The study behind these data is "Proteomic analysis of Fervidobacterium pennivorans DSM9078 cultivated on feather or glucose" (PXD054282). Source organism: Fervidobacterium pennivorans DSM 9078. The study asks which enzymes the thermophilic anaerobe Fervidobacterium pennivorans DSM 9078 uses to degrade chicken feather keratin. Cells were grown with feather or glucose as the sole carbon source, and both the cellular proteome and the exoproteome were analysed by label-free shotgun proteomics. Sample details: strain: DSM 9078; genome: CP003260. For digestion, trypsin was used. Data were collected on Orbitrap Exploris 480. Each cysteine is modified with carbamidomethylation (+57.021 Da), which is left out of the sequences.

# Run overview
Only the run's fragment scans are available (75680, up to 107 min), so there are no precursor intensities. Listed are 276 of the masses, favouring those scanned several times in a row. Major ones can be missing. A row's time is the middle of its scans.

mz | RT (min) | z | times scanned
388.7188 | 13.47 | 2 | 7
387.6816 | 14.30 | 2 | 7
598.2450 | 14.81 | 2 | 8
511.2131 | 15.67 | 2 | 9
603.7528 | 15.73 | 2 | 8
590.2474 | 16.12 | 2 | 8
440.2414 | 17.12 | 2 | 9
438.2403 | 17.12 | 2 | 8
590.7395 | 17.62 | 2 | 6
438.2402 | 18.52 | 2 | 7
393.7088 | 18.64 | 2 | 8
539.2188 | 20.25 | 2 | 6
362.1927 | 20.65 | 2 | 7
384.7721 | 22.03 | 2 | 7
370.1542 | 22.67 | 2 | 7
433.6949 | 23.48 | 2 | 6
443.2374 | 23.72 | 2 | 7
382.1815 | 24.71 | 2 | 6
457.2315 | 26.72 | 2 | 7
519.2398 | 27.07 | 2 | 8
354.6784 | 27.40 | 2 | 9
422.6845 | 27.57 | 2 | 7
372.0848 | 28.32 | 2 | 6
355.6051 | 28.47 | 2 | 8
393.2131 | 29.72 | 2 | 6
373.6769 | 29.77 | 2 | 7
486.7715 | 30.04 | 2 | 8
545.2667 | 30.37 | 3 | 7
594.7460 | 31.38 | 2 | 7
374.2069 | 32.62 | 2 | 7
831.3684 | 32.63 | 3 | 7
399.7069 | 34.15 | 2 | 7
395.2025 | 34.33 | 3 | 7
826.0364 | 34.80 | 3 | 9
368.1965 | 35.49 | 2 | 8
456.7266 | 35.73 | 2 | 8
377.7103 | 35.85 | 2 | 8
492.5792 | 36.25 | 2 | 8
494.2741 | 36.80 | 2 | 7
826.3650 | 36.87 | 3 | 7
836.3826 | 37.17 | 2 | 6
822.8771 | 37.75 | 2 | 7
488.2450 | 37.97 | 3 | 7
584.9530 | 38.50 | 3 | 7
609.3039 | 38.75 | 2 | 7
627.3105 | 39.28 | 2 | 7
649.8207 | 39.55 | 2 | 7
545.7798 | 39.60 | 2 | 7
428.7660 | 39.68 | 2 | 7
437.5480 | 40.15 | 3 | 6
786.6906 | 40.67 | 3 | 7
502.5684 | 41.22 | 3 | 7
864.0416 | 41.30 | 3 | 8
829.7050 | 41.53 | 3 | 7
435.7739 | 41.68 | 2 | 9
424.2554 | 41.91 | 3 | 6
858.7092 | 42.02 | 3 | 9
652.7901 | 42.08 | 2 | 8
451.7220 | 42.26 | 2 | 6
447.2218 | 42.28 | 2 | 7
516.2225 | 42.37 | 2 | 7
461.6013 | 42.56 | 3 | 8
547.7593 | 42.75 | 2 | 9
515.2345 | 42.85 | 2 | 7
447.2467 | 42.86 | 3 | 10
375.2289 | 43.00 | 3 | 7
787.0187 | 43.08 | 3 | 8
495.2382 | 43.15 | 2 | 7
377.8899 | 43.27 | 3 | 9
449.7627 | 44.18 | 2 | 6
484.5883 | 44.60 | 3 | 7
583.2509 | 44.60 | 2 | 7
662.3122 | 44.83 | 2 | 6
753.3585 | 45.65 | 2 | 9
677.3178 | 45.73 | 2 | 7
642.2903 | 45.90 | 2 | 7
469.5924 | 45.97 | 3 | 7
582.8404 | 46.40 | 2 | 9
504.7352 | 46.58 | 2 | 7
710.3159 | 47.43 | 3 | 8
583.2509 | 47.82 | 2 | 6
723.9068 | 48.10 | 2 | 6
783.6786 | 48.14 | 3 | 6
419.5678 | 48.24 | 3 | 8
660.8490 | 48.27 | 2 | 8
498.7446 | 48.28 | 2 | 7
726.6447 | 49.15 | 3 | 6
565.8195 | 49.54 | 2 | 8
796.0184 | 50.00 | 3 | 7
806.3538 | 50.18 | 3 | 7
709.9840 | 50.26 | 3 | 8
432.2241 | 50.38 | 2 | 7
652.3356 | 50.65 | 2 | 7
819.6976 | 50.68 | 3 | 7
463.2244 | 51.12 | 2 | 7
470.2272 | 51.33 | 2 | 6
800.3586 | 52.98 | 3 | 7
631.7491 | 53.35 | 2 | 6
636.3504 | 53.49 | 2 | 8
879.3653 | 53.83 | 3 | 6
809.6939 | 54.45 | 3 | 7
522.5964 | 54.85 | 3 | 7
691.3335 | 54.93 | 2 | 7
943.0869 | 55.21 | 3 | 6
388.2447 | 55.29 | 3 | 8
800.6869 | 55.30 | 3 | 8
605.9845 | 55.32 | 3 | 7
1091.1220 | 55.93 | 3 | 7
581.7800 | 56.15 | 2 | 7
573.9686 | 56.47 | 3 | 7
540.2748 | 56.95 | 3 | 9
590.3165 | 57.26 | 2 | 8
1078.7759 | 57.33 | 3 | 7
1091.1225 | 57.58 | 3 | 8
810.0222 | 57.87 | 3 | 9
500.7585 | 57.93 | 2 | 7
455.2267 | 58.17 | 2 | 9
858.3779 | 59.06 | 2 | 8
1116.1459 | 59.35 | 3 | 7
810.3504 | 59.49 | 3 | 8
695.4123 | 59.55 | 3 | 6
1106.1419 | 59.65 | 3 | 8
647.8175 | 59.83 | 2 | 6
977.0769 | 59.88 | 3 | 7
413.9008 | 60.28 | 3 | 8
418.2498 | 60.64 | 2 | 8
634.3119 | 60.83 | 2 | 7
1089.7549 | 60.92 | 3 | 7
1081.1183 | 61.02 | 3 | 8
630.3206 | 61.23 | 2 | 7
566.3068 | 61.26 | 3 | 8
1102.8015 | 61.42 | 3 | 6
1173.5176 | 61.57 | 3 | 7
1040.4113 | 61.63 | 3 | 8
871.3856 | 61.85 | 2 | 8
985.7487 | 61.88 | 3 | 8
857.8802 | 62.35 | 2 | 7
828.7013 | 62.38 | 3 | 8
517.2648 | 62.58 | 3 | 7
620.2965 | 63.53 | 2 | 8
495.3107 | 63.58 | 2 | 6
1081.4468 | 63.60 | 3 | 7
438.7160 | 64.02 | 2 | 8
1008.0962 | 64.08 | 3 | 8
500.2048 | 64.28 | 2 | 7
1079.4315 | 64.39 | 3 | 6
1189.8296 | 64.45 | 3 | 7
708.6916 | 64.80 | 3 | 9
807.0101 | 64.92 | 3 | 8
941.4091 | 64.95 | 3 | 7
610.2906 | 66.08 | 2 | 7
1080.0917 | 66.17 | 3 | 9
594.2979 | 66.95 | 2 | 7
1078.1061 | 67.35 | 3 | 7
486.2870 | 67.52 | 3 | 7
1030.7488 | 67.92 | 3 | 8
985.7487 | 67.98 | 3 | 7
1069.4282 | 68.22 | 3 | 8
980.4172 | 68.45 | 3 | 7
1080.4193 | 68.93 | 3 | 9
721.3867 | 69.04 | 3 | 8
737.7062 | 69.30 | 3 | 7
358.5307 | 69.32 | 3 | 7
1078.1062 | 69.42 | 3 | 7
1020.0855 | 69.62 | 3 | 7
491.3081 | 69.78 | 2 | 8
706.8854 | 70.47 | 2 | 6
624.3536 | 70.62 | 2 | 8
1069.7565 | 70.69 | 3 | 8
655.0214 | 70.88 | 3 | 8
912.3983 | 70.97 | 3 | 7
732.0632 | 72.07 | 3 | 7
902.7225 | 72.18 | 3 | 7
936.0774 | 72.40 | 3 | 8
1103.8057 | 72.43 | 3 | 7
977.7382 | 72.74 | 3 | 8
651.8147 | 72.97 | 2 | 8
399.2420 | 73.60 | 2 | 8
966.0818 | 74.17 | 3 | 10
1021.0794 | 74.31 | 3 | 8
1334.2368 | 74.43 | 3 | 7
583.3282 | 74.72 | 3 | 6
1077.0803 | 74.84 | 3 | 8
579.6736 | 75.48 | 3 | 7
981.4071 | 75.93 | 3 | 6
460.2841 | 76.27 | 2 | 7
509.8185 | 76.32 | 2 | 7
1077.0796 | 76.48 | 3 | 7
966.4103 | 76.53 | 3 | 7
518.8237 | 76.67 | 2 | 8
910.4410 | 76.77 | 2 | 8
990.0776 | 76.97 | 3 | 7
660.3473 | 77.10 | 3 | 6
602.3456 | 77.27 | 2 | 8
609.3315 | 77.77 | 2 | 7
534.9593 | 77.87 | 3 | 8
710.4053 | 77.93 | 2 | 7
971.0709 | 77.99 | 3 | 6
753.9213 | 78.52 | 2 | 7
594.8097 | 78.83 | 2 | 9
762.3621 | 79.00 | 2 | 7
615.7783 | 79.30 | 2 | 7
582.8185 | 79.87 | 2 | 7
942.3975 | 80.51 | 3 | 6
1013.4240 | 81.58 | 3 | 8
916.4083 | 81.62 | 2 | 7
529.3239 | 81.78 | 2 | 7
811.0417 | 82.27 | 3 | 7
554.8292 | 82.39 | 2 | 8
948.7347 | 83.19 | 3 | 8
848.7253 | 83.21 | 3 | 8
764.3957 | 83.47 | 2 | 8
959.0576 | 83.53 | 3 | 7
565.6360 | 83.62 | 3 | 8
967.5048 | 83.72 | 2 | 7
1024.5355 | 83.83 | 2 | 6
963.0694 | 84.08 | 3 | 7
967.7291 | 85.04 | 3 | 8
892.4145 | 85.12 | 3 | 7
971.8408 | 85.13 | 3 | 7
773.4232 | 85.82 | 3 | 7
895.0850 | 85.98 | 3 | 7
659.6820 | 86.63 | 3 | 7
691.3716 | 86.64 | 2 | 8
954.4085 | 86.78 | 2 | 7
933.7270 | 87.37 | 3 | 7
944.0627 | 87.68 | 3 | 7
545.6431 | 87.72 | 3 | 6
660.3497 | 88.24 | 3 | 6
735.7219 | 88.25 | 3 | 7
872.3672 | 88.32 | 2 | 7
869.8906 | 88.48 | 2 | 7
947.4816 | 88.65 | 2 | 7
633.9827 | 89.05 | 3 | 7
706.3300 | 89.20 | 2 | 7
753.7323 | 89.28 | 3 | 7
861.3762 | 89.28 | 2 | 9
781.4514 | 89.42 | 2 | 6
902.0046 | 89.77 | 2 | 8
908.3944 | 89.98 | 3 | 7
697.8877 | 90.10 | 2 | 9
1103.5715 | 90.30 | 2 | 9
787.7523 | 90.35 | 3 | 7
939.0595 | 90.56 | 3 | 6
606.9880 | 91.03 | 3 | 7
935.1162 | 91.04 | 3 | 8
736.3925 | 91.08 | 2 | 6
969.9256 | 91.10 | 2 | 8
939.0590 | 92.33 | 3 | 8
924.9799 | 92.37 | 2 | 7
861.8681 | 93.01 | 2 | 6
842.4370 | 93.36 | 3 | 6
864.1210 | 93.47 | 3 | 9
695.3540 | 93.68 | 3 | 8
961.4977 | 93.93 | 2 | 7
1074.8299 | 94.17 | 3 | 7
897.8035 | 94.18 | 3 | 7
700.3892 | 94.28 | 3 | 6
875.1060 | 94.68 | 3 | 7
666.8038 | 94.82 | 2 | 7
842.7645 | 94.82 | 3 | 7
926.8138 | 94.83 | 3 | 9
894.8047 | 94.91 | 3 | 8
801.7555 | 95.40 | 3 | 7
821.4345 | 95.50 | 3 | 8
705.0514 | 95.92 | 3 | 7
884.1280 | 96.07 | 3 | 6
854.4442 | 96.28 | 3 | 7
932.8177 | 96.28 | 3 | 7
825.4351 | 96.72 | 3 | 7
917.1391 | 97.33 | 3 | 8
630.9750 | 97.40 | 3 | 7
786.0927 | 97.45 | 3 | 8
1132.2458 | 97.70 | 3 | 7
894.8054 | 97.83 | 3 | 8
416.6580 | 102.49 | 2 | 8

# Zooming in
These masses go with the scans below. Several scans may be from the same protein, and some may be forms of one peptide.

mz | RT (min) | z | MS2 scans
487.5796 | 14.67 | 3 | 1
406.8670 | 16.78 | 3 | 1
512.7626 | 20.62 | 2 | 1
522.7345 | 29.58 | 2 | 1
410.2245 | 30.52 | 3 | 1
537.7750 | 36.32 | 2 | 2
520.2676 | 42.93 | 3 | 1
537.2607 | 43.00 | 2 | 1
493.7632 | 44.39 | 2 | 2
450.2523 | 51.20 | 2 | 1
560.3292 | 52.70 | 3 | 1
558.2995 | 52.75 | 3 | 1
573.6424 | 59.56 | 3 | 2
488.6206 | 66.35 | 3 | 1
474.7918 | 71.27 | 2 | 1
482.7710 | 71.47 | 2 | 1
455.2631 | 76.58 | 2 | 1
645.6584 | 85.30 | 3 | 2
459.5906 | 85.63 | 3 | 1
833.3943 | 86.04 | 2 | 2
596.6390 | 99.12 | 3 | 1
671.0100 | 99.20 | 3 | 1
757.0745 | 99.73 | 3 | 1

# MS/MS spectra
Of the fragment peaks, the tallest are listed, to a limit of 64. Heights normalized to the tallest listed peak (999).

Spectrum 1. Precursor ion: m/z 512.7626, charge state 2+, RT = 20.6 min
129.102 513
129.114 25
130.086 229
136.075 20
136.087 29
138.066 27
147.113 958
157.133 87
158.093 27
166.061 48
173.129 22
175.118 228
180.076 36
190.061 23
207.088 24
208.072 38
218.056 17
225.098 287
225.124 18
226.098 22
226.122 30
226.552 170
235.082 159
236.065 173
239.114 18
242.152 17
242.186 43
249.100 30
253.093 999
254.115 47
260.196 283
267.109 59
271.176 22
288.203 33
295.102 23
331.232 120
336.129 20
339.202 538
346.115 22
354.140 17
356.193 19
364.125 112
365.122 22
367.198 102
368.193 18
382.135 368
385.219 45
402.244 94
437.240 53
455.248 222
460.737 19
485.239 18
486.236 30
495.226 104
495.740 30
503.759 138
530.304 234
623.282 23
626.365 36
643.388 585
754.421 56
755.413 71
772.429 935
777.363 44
Fragment ions:
- y1 +R, 175.118
- y2 +I, 288.203
- y3 +N, 402.244
- y4 +Q, 530.304
- y5 +L, 643.388
- y6 +E, 772.429
- y7^2+ +H, 455.248
- b2 +DH, 253.093
- b3 +E, 382.135
- b5 +LQ, 623.282
- y1-NH3, 158.093
- y2-NH3, 271.176
- y3-NH3, 385.219
- y5-NH3, 626.365
- y6-H2O, 754.421
- b2-H2O, 235.082
- b3-H2O, 364.125
- a2, 225.098
- a3, 354.140
- parent-H2O^2+, 503.759
- int HE-CO, 239.114
- int LQ, 242.152
- int HE-H2O, 249.100
- int HE, 267.109
- int LQN, 356.193
- imm R, 129.114
Call: DHELQNIR
How sure: 0.99
From: Mismatch repair ATPase (MutS family) (Ferpe_0544, H9UAY9)

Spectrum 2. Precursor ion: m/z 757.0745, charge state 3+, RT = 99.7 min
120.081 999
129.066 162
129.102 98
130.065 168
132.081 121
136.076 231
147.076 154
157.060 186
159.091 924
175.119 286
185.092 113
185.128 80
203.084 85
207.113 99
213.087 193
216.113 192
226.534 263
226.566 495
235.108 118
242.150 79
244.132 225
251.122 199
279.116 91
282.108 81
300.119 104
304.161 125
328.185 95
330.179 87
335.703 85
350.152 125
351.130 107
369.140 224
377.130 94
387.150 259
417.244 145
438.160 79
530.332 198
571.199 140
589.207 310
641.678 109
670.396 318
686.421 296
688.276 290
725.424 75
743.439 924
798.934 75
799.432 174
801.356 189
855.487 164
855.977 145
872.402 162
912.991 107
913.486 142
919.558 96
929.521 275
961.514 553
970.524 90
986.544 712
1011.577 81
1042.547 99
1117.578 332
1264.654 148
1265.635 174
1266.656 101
Fragment ions:
- y1 +R, 175.119
- y5, 670.396
- y5^2+, 335.703
- y13^2+, 798.934
- y15^2+ +DL, 912.991
- y16^2+ +P, 961.514
- b2 +FS, 235.108
- b3-H2O, 330.179
- a2, 207.113
- int VID, 328.185
- imm F, 120.081
- y15^2+ M+1, 913.486
Call: FSLPDLEEVIDLLDPERLR
How sure: 0.90
From: Mismatch repair ATPase (MutS family) (Ferpe_0544, H9UAY9)

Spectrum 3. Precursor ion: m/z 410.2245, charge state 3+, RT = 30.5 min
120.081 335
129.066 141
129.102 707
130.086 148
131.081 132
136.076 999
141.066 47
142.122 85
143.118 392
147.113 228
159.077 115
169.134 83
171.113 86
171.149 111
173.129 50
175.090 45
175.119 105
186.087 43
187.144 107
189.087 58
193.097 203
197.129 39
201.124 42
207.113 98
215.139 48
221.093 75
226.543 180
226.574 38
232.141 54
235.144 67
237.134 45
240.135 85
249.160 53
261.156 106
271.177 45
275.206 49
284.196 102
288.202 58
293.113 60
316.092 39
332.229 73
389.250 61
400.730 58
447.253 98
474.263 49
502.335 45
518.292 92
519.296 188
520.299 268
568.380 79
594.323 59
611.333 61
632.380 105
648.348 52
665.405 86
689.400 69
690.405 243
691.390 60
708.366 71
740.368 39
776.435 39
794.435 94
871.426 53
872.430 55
Fragment ions:
- y1 +K, 147.113
- y2 +N, 261.156
- y2^2+, 131.081
- y3 +K, 389.250
- y4 +I, 502.335
- y5 +Y, 665.405
- y6 +E, 794.435
- b2 +LT, 215.139
- y1-H2O, 129.102
- y1-NH3, 130.086
- y6-H2O, 776.435
- b2-H2O, 197.129
- a2, 187.144
- int YIKN, 519.296
- imm Y, 136.076
Call: LTGYEYIKNK
How sure: 0.99
From: Mismatch repair ATPase (MutS family) (Ferpe_0544, H9UAY9)

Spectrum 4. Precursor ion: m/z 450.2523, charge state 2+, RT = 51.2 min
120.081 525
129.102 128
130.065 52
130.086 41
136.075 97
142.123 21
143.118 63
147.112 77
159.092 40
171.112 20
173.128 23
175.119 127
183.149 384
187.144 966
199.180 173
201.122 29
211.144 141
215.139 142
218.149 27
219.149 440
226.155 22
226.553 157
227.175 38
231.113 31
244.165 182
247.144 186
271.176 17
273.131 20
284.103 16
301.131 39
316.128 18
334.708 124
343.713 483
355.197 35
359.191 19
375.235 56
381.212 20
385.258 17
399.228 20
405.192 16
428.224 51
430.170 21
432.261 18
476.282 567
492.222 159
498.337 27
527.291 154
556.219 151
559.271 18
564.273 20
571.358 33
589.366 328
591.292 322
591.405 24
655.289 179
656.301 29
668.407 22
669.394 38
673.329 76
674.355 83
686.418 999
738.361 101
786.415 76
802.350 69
Fragment ions:
- y1 +K, 147.112
- y2 +P, 244.165
- y5 +NWE, 673.329
- y6 +L, 786.415
- b2 +IL, 227.175
- y1-H2O, 129.102
- y1-NH3, 130.086
- y2-H2O, 226.155
- y3-H2O, 355.197
- y5-NH3, 656.301
- a2, 199.180
- imm W, 159.092
Call: ILNWEPK
How sure: 0.85
From: UDP-glucose 4-epimerase (Ferpe_1485, H9UDG1)

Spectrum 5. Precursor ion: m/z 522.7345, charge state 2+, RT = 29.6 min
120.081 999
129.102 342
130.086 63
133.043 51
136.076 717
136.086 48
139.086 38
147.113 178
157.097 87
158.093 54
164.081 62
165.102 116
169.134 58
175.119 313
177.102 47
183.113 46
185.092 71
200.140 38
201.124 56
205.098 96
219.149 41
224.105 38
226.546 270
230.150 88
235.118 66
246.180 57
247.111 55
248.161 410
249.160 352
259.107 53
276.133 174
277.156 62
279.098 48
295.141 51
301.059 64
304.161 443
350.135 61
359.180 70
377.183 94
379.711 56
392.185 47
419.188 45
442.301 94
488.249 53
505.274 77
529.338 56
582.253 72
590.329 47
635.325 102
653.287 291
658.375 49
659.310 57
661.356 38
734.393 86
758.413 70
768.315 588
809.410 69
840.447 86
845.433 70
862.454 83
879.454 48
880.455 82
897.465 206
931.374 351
Fragment ions:
- y1 +R, 175.119
- y2 +E, 304.161
- y3 +D, 419.188
- y4 +Y, 582.253
- y5 +A, 653.287
- y6 +D, 768.315
- y7 +Y, 931.374
- b2 +IY, 277.156
- b3 +D, 392.185
- y1-NH3, 158.093
- a2, 249.160
- int YDA, 350.135
- imm Y, 136.076
Call: IYDAYDER
How sure: 0.99
From: Mismatch repair ATPase (MutS family) (Ferpe_0544, H9UAY9)

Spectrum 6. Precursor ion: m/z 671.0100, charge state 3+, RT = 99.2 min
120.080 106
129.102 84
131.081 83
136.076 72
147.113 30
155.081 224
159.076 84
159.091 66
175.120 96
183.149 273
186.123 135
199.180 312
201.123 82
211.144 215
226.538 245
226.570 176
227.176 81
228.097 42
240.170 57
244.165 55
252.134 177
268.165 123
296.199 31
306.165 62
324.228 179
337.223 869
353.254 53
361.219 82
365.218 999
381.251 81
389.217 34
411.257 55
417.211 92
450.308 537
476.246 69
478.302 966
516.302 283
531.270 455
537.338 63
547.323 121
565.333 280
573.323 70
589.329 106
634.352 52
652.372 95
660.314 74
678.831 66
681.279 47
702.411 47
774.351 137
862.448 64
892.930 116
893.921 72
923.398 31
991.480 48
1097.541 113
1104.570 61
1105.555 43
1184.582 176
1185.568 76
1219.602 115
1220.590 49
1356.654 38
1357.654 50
Fragment ions:
- y1 +R, 175.120
- y3 +VS, 361.219
- y4 +D, 476.246
- y5 +L, 589.329
- y6 +I, 702.411
- y7 +C, 862.448
- y8 +E, 991.480
- y9 +L, 1104.570
- y10 +D, 1219.602
- y11 +H, 1356.654
- y11^2+, 678.831
- y15^2+, 892.930
- b2 +LI, 227.176
- a2, 199.180
- y11 M+1, 1357.654
Call: LIADIEHDLECILDVSR
How sure: 0.90
From: Mismatch repair ATPase (MutS family) (Ferpe_0544, H9UAY9)

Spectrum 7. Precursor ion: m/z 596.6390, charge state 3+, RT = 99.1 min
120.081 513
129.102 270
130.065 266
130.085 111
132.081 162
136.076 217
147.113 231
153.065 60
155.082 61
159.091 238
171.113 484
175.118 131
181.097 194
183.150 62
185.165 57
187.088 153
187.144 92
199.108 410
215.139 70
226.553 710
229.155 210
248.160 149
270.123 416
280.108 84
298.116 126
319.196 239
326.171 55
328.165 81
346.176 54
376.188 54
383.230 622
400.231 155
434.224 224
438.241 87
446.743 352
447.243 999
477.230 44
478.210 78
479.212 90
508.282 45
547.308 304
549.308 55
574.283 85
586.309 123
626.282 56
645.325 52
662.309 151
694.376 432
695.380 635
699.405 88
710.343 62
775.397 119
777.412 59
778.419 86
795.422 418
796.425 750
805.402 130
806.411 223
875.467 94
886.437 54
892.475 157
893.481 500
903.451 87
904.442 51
Fragment ions:
- y1 +R, 175.118
- y5, 662.309
- y6 +L, 775.397
- y7 +Q, 903.451
- y7-NH3, 886.437
- y9-H2O^2+, 549.308
- y13-H2O^2+, 777.412
Call: ESIEDVVLQLTEQER
How sure: 0.90
From: Mismatch repair ATPase (MutS family) (Ferpe_0544, H9UAY9)

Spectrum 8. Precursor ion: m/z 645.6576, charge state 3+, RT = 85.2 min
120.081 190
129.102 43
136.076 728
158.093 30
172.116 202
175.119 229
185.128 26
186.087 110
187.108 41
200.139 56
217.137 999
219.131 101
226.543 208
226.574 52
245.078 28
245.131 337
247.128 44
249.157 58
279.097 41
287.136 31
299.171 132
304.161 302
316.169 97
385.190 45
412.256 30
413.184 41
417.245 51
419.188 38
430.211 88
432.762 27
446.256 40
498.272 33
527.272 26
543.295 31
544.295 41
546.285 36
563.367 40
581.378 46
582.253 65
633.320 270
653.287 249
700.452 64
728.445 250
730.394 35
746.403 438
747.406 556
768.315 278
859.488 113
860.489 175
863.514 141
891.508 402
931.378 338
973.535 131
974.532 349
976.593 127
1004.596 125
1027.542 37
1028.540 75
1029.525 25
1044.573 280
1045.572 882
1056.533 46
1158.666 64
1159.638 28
Relative to scan 5, this peptide measures about 890.50 Da heavier. Shared peaks include scan 5's y1, y2, y3, y4, y5, y6 and y7.
Fragment ions:
- y1 +R, 175.119
- y2 +E, 304.161
- y3 +D, 419.188
- y4 +Y, 582.253
- y5 +A, 653.287
- y6 +D, 768.315
- y7 +Y, 931.378
- b5, 581.378
- b6 +F, 728.445
- b7 +Y, 891.508
- b7^2+, 446.256
- b8 +I, 1004.596
- y1-NH3, 158.093
- y2-NH3, 287.136
- b5-H2O, 563.367
- a6, 700.452
- a7, 863.514
- a8, 976.593
- imm F, 120.081
- imm Y, 136.076
Call: LRLPTFYIYDAYDER
How sure: 0.99
From: Mismatch repair ATPase (MutS family) (Ferpe_0544, H9UAY9)
Looks chimeric with: MIANILSEIER, 2+, precursor 644.85. Ions: b2 245.131, b3 316.169, y3 417.245, b4 430.211, b5 543.295, y4 546.285, y5 633.320, y6 746.403, y7 859.488, y8 973.535, y9 1044.573

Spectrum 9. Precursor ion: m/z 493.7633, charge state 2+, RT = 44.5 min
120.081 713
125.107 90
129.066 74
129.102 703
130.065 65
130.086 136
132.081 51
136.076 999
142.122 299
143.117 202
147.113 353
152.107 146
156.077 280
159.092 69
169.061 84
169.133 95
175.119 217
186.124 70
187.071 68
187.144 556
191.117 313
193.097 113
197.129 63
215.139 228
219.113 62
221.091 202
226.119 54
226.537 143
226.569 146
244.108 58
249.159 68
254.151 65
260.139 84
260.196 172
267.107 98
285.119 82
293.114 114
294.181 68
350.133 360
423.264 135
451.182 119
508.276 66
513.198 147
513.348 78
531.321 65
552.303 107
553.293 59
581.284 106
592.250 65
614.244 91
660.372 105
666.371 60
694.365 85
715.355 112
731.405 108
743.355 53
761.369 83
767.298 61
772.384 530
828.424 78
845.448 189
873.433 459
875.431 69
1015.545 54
Compared with scan 3, the neutral mass is about 242.14 Da lighter. Shared peaks include that scan's b2 and y1. Moved by the same mass: that scan's y4 to 260.196 (y2 here), y5 to 423.264 (y3 here), y6 to 552.303 (y4 here).
Fragment ions:
- y1 +K, 147.113
- y2 +I, 260.196
- y3 +Y, 423.264
- y4 +E, 552.303
- y6 +GY, 772.384
- y7 +T, 873.433
- b2 +LT, 215.139
- y1-H2O, 129.102
- y1-NH3, 130.086
- b2-H2O, 197.129
- b3-H2O, 254.151
- a2, 187.144
- int GYE, 350.133
- int TGYE, 451.182
- int GYEY, 513.198
- imm Y, 136.076
Call: LTGYEYIK
How sure: 0.99
From: Mismatch repair ATPase (MutS family) (Ferpe_0544, H9UAY9)
Looks chimeric with: EGLYGINAEEVKR, 3+, precursor 493.26. Ions: y1 175.119, b2 187.071, y4 531.321, y6 731.405, y7 845.448, y9 1015.545

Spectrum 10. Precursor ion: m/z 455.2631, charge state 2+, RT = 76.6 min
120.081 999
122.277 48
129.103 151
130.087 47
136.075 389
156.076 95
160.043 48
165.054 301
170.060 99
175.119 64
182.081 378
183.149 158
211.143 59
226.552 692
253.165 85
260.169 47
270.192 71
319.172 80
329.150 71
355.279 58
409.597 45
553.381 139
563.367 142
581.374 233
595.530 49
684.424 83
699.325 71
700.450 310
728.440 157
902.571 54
Fragment ions:
- y1 +Y, 182.081
- y2 +F, 329.150
- b2 +LR, 270.192
- b5 +LPT, 581.374
- b6 +F, 728.440
- b2-NH3, 253.165
- b5-H2O, 563.367
- a3, 355.279
- a5, 553.381
- a6, 700.450
- int LP-CO, 183.149
- int LP, 211.143
- imm F, 120.081
- imm Y, 136.075
Call: LRLPTFY
How sure: 0.90
From: Mismatch repair ATPase (MutS family) (Ferpe_0544, H9UAY9)

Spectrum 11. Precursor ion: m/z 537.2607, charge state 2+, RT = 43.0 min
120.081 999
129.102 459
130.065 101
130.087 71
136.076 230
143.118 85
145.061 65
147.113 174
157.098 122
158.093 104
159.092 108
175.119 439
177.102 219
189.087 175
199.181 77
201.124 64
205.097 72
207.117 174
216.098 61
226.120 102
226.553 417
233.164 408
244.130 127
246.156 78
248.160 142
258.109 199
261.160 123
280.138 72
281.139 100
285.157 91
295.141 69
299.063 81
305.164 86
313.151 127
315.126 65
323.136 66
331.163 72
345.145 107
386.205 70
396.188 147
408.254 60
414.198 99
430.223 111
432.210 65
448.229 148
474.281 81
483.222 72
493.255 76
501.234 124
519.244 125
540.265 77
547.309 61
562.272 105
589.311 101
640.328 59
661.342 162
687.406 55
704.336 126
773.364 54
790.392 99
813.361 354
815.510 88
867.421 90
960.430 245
Fragment ions:
- y1 +K, 147.113
- y2 +T, 248.160
- y4 +YE, 540.265
- y7 +GTD, 813.361
- y8 +F, 960.430
- b2 +IF, 261.160
- y1-H2O, 129.102
- y1-NH3, 130.087
- a2, 233.164
- imm F, 120.081
- imm Y, 136.076
Call: IFGTDYETK
How sure: 0.99
From: UDP-glucose 4-epimerase (Ferpe_1485, H9UDG1)

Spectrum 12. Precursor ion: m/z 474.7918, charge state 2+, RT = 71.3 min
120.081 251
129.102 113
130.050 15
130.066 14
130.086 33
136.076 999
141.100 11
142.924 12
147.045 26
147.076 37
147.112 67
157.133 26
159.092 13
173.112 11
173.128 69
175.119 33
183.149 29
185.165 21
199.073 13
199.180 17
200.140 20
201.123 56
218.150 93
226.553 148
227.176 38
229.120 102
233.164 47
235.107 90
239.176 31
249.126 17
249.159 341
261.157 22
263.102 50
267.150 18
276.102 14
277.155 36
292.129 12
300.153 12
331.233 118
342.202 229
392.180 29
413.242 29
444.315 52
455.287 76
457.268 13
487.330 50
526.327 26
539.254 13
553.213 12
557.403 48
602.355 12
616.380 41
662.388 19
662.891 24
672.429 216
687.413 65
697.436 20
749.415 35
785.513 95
Fragment ions:
- y1 +K, 147.112
- y2 +A, 218.150
- y3 +L, 331.233
- y4 +I, 444.315
- y5 +I, 557.403
- y6 +D, 672.429
- y7 +L, 785.513
- b2 +YL, 277.155
- b3 +D, 392.180
- y1-H2O, 129.102
- y1-NH3, 130.086
- y2-H2O, 200.140
- y2-NH3, 201.123
- a2, 249.159
- int II-CO, 199.180
- int II, 227.176
- int LD, 229.120
- int LDI, 342.202
- int LDII, 455.287
- imm Y, 136.076
Call: YLDIILAK
How sure: 0.99
From: Mismatch repair ATPase (MutS family) (Ferpe_0544, H9UAY9)

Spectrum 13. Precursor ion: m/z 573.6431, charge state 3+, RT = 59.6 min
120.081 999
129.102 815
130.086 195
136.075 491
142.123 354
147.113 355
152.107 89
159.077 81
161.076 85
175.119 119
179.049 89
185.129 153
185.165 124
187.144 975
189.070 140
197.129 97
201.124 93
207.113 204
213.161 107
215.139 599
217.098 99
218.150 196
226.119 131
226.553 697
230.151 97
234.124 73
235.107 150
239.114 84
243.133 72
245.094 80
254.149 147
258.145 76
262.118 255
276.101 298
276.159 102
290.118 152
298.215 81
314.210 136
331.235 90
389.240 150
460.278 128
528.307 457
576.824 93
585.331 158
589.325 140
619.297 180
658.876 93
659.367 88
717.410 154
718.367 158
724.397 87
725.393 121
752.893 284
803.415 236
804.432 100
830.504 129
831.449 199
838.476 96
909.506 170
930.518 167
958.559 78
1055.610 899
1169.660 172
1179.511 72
Fragment ions:
- y1 +K, 147.113
- y2 +A, 218.150
- y3 +L, 331.235
- y4 +E, 460.278
- y5 +E, 589.325
- y6 +K, 717.410
- y7 +L, 830.504
- y8 +Q, 958.559
- y9 +P, 1055.610
- y9^2+, 528.307
- y10 +N, 1169.660
- y10^2+, 585.331
- y11^2+ +F, 658.876
- y12^2+ +M, 724.397
- y13^2+ +G, 752.893
- y14^2+ +T, 803.415
- b2 +IT, 215.139
- y1-H2O, 129.102
- y1-NH3, 130.086
- y2-NH3, 201.124
- y3-NH3, 314.210
- y10-NH3^2+, 576.824
- b2-H2O, 197.129
- b3-H2O, 254.149
- a2, 187.144
- int TG, 159.077
- int GM-CO, 161.076
- int LA, 185.129
- int GM, 189.070
- int PQ, 226.119
- int KE-CO, 230.151
- int FN-CO, 234.124
- int EL, 243.133
- int KE, 258.145
- int FN, 262.118
- int TGM, 290.118
- imm F, 120.081
Call: ITGMFNPQLKEELAK
How sure: 0.99
From: Mismatch repair ATPase (MutS family) (Ferpe_0544, H9UAY9)

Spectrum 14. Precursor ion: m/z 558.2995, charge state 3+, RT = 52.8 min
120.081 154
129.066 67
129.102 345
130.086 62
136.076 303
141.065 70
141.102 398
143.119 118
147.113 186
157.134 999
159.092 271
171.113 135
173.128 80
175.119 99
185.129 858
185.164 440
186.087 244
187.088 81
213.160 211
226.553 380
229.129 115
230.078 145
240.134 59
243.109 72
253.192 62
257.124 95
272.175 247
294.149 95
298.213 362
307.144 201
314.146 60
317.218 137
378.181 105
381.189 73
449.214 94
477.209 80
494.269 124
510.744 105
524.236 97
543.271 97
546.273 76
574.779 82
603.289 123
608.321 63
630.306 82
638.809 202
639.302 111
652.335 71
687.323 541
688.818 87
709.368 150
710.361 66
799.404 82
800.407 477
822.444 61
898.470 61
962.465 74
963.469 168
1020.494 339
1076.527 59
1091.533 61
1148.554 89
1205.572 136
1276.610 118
Fragment ions:
- y1 +K, 147.113
- y2 +C, 307.144
- y4 +HV, 543.271
- y5 +S, 630.306
- y6 +G, 687.323
- y7 +I, 800.407
- y8 +Y, 963.469
- y9 +G, 1020.494
- y10 +A, 1091.533
- y10^2+, 546.273
- y11 +G, 1148.554
- y11^2+, 574.779
- y12 +G, 1205.572
- y12^2+, 603.289
- y13 +A, 1276.610
- y13^2+, 638.809
- b2 +AI, 185.129
- b3 +L, 298.213
- y1-H2O, 129.102
- y1-NH3, 130.086
- a2, 157.134
- int AG, 129.066
- int VA-CO, 143.119
- int VA, 171.113
- int LV-CO, 185.164
- int AGG, 186.087
- int LV, 213.160
- int GGAG, 243.109
- int AGGA, 257.124
- int GSHV, 381.189
- imm Y, 136.076
Call: AILVAGGAGYIGSHVCK
How sure: 0.99
From: UDP-glucose 4-epimerase (Ferpe_1485, H9UDG1)
Looks chimeric with: LWDNANYFKTEM[+15.9949]K, 3+, precursor 559.26. Ions: y2 294.149, y4 524.236, y5 652.335, y6 799.404, y7 962.465

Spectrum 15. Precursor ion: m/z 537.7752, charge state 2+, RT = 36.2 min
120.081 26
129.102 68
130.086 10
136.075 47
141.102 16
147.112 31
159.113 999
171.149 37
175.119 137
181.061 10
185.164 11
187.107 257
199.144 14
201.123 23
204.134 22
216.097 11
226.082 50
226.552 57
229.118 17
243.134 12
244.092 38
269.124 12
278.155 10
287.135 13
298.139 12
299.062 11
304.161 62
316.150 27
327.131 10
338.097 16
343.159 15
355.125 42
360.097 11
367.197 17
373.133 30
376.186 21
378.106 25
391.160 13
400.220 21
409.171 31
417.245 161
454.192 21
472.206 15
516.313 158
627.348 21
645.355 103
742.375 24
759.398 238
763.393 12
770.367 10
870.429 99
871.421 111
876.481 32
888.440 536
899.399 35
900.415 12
Fragment ions:
- y1 +R, 175.119
- y2 +E, 304.161
- y3 +L, 417.245
- y4 +V, 516.313
- y5 +E, 645.355
- y6 +N, 759.398
- y7 +E, 888.440
- b2 +SV, 187.107
- b3 +E, 316.150
- y2-NH3, 287.135
- y3-NH3, 400.220
- y5-H2O, 627.348
- y6-NH3, 742.375
- y7-H2O, 870.429
- y7-NH3, 871.421
- b3-H2O, 298.139
- a2, 159.113
- int VE-CO, 201.123
- int EN-CO, 216.097
- int EN-H2O, 226.082
- int VE, 229.118
- int LE, 243.134
- int EN, 244.092
- int VEN, 343.159
- int ENE-H2O, 355.125
- int ENE, 373.133
- int VENE, 472.206
Call: SVENEVLER
How sure: 0.99
From: Mismatch repair ATPase (MutS family) (Ferpe_0544, H9UAY9)

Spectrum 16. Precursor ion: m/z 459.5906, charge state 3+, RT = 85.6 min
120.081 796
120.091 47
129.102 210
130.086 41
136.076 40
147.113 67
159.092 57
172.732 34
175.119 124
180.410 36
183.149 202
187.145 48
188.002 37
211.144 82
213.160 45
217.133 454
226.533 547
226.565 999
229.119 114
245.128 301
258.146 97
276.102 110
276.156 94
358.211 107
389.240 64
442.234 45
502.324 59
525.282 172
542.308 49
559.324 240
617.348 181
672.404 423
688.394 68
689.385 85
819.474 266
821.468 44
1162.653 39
Fragment ions:
- y1 +K, 147.113
- y2 +E, 276.156
- y3 +L, 389.240
- y4 +L, 502.324
- y5 +D, 617.348
- y6 +A, 688.394
- b4, 542.308
- b5 +F, 689.385
- y1-H2O, 129.102
- y1-NH3, 130.086
- y2-H2O, 258.146
- b4-NH3, 525.282
- imm F, 120.081
- imm W, 159.092
Call: KLWNFADLLEK
How sure: 0.99
From: Mismatch repair ATPase (MutS family) (Ferpe_0544, H9UAY9)

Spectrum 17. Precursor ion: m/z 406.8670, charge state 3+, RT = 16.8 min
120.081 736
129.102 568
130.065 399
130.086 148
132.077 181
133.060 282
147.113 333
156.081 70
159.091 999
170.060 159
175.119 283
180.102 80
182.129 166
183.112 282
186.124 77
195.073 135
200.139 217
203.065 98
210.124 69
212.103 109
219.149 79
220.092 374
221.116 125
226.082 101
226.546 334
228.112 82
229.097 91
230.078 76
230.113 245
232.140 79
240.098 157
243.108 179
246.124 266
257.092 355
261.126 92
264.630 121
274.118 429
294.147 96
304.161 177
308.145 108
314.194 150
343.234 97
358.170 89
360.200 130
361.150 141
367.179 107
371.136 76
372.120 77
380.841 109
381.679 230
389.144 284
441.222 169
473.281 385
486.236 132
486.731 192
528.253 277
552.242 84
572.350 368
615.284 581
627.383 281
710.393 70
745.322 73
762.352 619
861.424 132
Fragment ions:
- y1 +R, 175.119
- y2 +E, 304.161
- y3 +H, 441.222
- y3^2+, 221.116
- y4 +S, 528.253
- y4^2+, 264.630
- y5 +S, 615.284
- y5^2+, 308.145
- y6 +F, 762.352
- y6^2+, 381.679
- y7 +V, 861.424
- b2 +TQ, 230.113
- b3 +Q, 358.170
- y6-NH3, 745.322
- y8-H2O^2+, 486.236
- y8-NH3^2+, 486.731
- b2-H2O, 212.103
- imm F, 120.081
Call: TQQVFSSHER
How sure: 0.99
From: Mismatch repair ATPase (MutS family) (Ferpe_0544, H9UAY9)

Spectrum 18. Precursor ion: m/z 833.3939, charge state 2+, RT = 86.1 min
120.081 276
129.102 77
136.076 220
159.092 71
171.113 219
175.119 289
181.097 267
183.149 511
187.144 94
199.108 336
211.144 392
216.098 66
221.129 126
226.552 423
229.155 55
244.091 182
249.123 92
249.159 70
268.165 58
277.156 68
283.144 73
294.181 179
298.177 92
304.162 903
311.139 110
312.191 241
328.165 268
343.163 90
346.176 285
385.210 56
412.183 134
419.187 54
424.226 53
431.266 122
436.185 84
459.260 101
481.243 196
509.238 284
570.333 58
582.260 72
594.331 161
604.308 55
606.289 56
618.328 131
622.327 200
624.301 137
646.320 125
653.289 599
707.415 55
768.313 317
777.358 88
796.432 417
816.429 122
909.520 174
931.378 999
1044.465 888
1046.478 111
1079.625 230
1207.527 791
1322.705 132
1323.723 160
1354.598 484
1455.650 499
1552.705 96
Against scan 8, this peptide measures about 269.18 Da lighter. Recurring here: scan 8's y1, y2, y3, y5, y6 and y7. Shifted by that mass: scan 8's b5 to 312.191 (b3 here), b6 to 459.260 (b4 here), b7 to 622.327 (b5 here).
Fragment ions:
- y1 +R, 175.119
- y2 +E, 304.162
- y3 +D, 419.187
- y5 +AY, 653.289
- y6 +D, 768.313
- y7 +Y, 931.378
- y8 +I, 1044.465
- y9 +Y, 1207.527
- y10 +F, 1354.598
- y11 +T, 1455.650
- y12 +P, 1552.705
- b2 +LP, 211.144
- b3 +T, 312.191
- b4 +F, 459.260
- b5 +Y, 622.327
- b3-H2O, 294.181
- b5-H2O, 604.308
- a2, 183.149
- a4, 431.266
- a5, 594.331
- int PT-CO, 171.113
- int PT-H2O, 181.097
- int PT, 199.108
- int TF-CO, 221.129
- int TF, 249.123
- int YI-CO, 249.159
- int YI, 277.156
- int FY-CO, 283.144
- int FY, 311.139
- int PTF-H2O, 328.165
- int PTF, 346.176
- int FYI, 424.226
- int PTFY, 509.238
- imm F, 120.081
- imm Y, 136.076
Call: LPTFYIYDAYDER
How sure: 0.99
From: Mismatch repair ATPase (MutS family) (Ferpe_0544, H9UAY9)

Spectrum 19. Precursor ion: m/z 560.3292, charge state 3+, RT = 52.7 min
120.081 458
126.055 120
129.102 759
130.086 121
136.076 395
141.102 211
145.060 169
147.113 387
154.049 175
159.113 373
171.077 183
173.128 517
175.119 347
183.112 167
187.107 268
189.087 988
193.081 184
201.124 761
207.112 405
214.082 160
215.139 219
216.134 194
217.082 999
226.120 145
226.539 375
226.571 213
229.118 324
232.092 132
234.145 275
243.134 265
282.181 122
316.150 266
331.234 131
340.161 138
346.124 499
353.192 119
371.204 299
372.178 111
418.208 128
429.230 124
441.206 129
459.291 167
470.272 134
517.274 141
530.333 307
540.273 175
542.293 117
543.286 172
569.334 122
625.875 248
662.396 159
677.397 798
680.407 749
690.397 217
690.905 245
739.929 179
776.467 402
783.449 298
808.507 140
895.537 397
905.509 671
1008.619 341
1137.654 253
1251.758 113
Fragment ions:
- y1 +K, 147.113
- y2 +S, 234.145
- y3 +H, 371.204
- y4 +V, 470.272
- y6 +PI, 680.407
- y7 +K, 808.507
- y8 +S, 895.537
- y9 +L, 1008.619
- y10 +E, 1137.654
- y10^2+, 569.334
- y11^2+ +L, 625.875
- y12^2+ +E, 690.397
- y13^2+ +V, 739.929
- y14^2+ +S, 783.449
- b2 +LS, 201.124
- b4 +VE, 429.230
- y1-H2O, 129.102
- y1-NH3, 130.086
- y2-H2O, 216.134
- y3-H2O, 353.192
- y6-H2O, 662.396
- b2-H2O, 183.112
- b3-H2O, 282.181
- a2, 173.128
- int SVE, 316.150
- int ELE, 372.178
- y12^2+ M+1, 690.905
Call: LSVELELSKPIVHSK
How sure: 0.99
From: Mismatch repair ATPase (MutS family) (Ferpe_0544, H9UAY9)
Looks chimeric with: SEEVFAQALK, 2+, precursor 561.30. Ions: b2 217.082, y3 331.234, b3 346.124, y4 459.291, y5 530.333, y6 677.397, y7 776.467, y8 905.509

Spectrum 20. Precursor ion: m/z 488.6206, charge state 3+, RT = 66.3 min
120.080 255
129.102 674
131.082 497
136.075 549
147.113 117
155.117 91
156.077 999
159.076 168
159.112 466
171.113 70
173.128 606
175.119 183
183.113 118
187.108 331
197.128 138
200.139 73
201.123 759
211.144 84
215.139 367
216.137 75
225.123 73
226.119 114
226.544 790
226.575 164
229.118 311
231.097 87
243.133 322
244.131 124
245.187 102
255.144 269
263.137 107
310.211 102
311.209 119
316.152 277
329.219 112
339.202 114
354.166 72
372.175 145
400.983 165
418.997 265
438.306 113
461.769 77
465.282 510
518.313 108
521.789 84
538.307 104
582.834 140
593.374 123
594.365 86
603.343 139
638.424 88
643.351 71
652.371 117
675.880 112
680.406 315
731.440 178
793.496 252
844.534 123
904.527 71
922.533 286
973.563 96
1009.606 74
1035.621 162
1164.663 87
Against scan 19, the neutral mass is about 215.13 Da lighter. Shared peaks include that scan's b2. Shifted by that mass: scan 19's y3 to 156.077 (y1 here), y4 to 255.144 (y2 here), y6 to 465.282 (y4 here), y7 to 593.374 (y5 here), y8 to 680.406 (y6 here).
Fragment ions:
- y1 +H, 156.077
- y2 +V, 255.144
- y4 +PI, 465.282
- y5 +K, 593.374
- y6 +S, 680.406
- y7 +L, 793.496
- y8 +E, 922.533
- y8^2+, 461.769
- y9 +L, 1035.621
- y9^2+, 518.313
- y10 +E, 1164.663
- y10^2+, 582.834
- y12^2+ +SV, 675.880
- b2 +LS, 201.123
- y8-H2O, 904.527
- b2-H2O, 183.113
- a2, 173.128
- int PIV, 310.211
- int LSK-H2O, 311.209
- int SVE, 316.152
- int LSK, 329.219
- int ELE-H2O, 354.166
- int ELE, 372.175
- int KPIV, 438.306
Call: LSVELELSKPIVH
How sure: 0.99
From: Mismatch repair ATPase (MutS family) (Ferpe_0544, H9UAY9)

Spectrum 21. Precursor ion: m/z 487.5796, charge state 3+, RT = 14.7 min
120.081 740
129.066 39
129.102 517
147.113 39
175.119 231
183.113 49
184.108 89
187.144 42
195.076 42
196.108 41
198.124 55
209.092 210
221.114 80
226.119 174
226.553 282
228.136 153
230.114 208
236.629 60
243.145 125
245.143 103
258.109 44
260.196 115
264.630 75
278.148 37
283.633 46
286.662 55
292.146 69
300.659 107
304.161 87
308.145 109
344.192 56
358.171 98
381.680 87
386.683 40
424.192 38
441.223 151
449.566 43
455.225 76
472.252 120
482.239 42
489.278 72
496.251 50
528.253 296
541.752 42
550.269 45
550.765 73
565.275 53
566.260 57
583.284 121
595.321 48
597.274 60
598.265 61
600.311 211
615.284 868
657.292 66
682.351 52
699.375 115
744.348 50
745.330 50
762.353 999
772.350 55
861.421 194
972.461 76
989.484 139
Against scan 17, the neutral mass is about 242.14 Da heavier. The peaks in common include scan 17's y3^2+, y4, y4^2+, y5, y5^2+, y6, y6^2+ and y7. Moved by the same mass: that scan's b2 to 472.252 (b4 here), b3 to 600.311 (b5 here).
Fragment ions:
- y1 +R, 175.119
- y2 +E, 304.161
- y3 +H, 441.223
- y3^2+, 221.114
- y4 +S, 528.253
- y4^2+, 264.630
- y5 +S, 615.284
- y5^2+, 308.145
- y6 +F, 762.353
- y6^2+, 381.680
- y7 +V, 861.421
- y8 +Q, 989.484
- y11^3+ +KTQ, 449.566
- b2 +NK, 243.145
- b3 +T, 344.192
- b4 +Q, 472.252
- b4^2+, 236.629
- b5 +Q, 600.311
- b5^2+, 300.659
- b6 +V, 699.375
- y3-NH3, 424.192
- y5-H2O, 597.274
- y6-H2O, 744.348
- y6-NH3, 745.330
- y8-NH3, 972.461
- y9-H2O^2+, 550.269
- y9-NH3^2+, 550.765
- b2-NH3, 226.119
- b4-NH3, 455.225
- b5-NH3, 583.284
- b5-NH3^2+, 292.146
- b6-NH3, 682.351
- int QV, 228.136
- int TQ, 230.114
- int TQQ, 358.171
- imm F, 120.081
Call: NKTQQVFSSHER
How sure: 0.99
From: Mismatch repair ATPase (MutS family) (Ferpe_0544, H9UAY9)

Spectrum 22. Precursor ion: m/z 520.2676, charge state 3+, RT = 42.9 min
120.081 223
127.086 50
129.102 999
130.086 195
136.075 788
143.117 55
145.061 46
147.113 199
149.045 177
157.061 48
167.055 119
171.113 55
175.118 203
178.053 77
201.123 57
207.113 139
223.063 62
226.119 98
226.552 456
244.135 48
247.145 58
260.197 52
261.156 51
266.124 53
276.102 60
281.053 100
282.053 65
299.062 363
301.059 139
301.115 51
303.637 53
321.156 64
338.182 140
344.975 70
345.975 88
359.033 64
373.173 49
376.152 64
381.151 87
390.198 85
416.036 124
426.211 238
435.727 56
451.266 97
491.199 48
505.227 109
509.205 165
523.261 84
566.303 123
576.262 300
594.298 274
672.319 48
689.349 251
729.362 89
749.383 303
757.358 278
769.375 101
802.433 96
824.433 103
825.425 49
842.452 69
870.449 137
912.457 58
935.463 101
Fragment ions:
- y1 +K, 147.113
- y3 +NE, 390.198
- y4 +D, 505.227
- y5 +A, 576.262
- y6 +I, 689.349
- y7 +L, 802.433
- b4, 426.211
- b5 +P, 523.261
- b6 +A, 594.298
- b7 +Y, 757.358
- b8 +L, 870.449
- b8^2+, 435.727
- y1-H2O, 129.102
- y1-NH3, 130.086
- y3-NH3, 373.173
- y6-NH3, 672.319
- a6, 566.303
- a8, 842.452
- int ADN, 301.115
- imm Y, 136.075
Call: RPGDPAYLIADNEK
How sure: 0.99
From: UDP-glucose 4-epimerase (Ferpe_1485, H9UDG1)

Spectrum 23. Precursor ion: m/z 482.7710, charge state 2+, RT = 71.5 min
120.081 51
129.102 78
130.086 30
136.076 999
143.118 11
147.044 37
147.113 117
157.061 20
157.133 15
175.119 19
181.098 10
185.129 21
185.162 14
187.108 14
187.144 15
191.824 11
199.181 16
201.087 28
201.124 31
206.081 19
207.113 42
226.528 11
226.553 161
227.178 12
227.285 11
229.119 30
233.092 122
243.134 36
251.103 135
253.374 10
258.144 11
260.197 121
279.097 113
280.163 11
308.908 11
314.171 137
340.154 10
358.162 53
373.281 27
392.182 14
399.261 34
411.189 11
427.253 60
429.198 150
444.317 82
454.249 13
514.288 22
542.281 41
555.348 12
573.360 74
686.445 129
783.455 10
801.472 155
Fragment ions:
- y1 +K, 147.113
- y2 +I, 260.197
- y3 +I, 373.281
- y4 +A, 444.317
- y5 +E, 573.360
- y6 +L, 686.445
- y7 +D, 801.472
- b2 +YD, 279.097
- b3 +L, 392.182
- y1-H2O, 129.102
- y1-NH3, 130.086
- y5-H2O, 555.348
- y7-H2O, 783.455
- a2, 251.103
- int AI-CO, 157.133
- int AI, 185.129
- int EA, 201.087
- int DL-CO, 201.124
- int DL, 229.119
- int LE, 243.134
- int LEA, 314.171
- int DLE, 358.162
- int LEAI, 427.253
- int DLEA, 429.198
- imm Y, 136.076
Call: YDLEAIIK
How sure: 0.99
From: UDP-glucose 4-epimerase (Ferpe_1485, H9UDG1)

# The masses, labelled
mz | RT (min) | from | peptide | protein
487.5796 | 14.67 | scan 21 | NKTQQVFSSHER | Mismatch repair ATPase (MutS family) (H9UAY9)
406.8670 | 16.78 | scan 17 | TQQVFSSHER | Mismatch repair ATPase (MutS family) (H9UAY9)
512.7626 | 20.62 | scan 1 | DHELQNIR | Mismatch repair ATPase (MutS family) (H9UAY9)
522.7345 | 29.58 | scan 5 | IYDAYDER | Mismatch repair ATPase (MutS family) (H9UAY9)
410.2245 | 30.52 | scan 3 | LTGYEYIKNK | Mismatch repair ATPase (MutS family) (H9UAY9)
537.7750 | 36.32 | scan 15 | SVENEVLER | Mismatch repair ATPase (MutS family) (H9UAY9)
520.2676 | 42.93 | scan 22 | RPGDPAYLIADNEK | UDP-glucose 4-epimerase (H9UDG1)
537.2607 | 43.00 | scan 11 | IFGTDYETK | UDP-glucose 4-epimerase (H9UDG1)
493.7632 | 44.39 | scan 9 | LTGYEYIK | Mismatch repair ATPase (MutS family) (H9UAY9)
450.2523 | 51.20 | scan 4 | ILNWEPK | UDP-glucose 4-epimerase (H9UDG1)
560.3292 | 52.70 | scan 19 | LSVELELSKPIVHSK | Mismatch repair ATPase (MutS family) (H9UAY9)
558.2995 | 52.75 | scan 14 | AILVAGGAGYIGSHVCK | UDP-glucose 4-epimerase (H9UDG1)
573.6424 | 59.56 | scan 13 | ITGMFNPQLKEELAK | Mismatch repair ATPase (MutS family) (H9UAY9)
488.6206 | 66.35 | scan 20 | LSVELELSKPIVH | Mismatch repair ATPase (MutS family) (H9UAY9)
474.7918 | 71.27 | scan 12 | YLDIILAK | Mismatch repair ATPase (MutS family) (H9UAY9)
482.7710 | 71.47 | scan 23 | YDLEAIIK | UDP-glucose 4-epimerase (H9UDG1)
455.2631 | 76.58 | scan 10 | LRLPTFY | Mismatch repair ATPase (MutS family) (H9UAY9)
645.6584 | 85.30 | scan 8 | LRLPTFYIYDAYDER | Mismatch repair ATPase (MutS family) (H9UAY9)
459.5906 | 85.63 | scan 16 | KLWNFADLLEK | Mismatch repair ATPase (MutS family) (H9UAY9)
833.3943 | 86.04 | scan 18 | LPTFYIYDAYDER | Mismatch repair ATPase (MutS family) (H9UAY9)
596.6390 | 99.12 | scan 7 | ESIEDVVLQLTEQER | Mismatch repair ATPase (MutS family) (H9UAY9)
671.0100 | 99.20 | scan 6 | LIADIEHDLECILDVSR | Mismatch repair ATPase (MutS family) (H9UAY9)
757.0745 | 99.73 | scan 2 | FSLPDLEEVIDLLDPERLR | Mismatch repair ATPase (MutS family) (H9UAY9)

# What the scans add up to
- Scans 1, 2, 3, 5, 6, 7, 8, 9, 10, 12, 13, 15, 16, 17, 18, 19, 20 and 21: 18 peptides of Mismatch repair ATPase (MutS family) (Ferpe_0544, H9UAY9). These scans cover residues 16-25, 68-84, 115-158, 184-207, 211-221, 228-235 and 238-275 of its 488 residues.
- Scans 4, 11, 14, 22 and 23: 5 peptides of UDP-glucose 4-epimerase (Ferpe_1485, H9UDG1). These scans cover residues 2-18, 206-214, 281-294 and 298-312 of its 329 residues.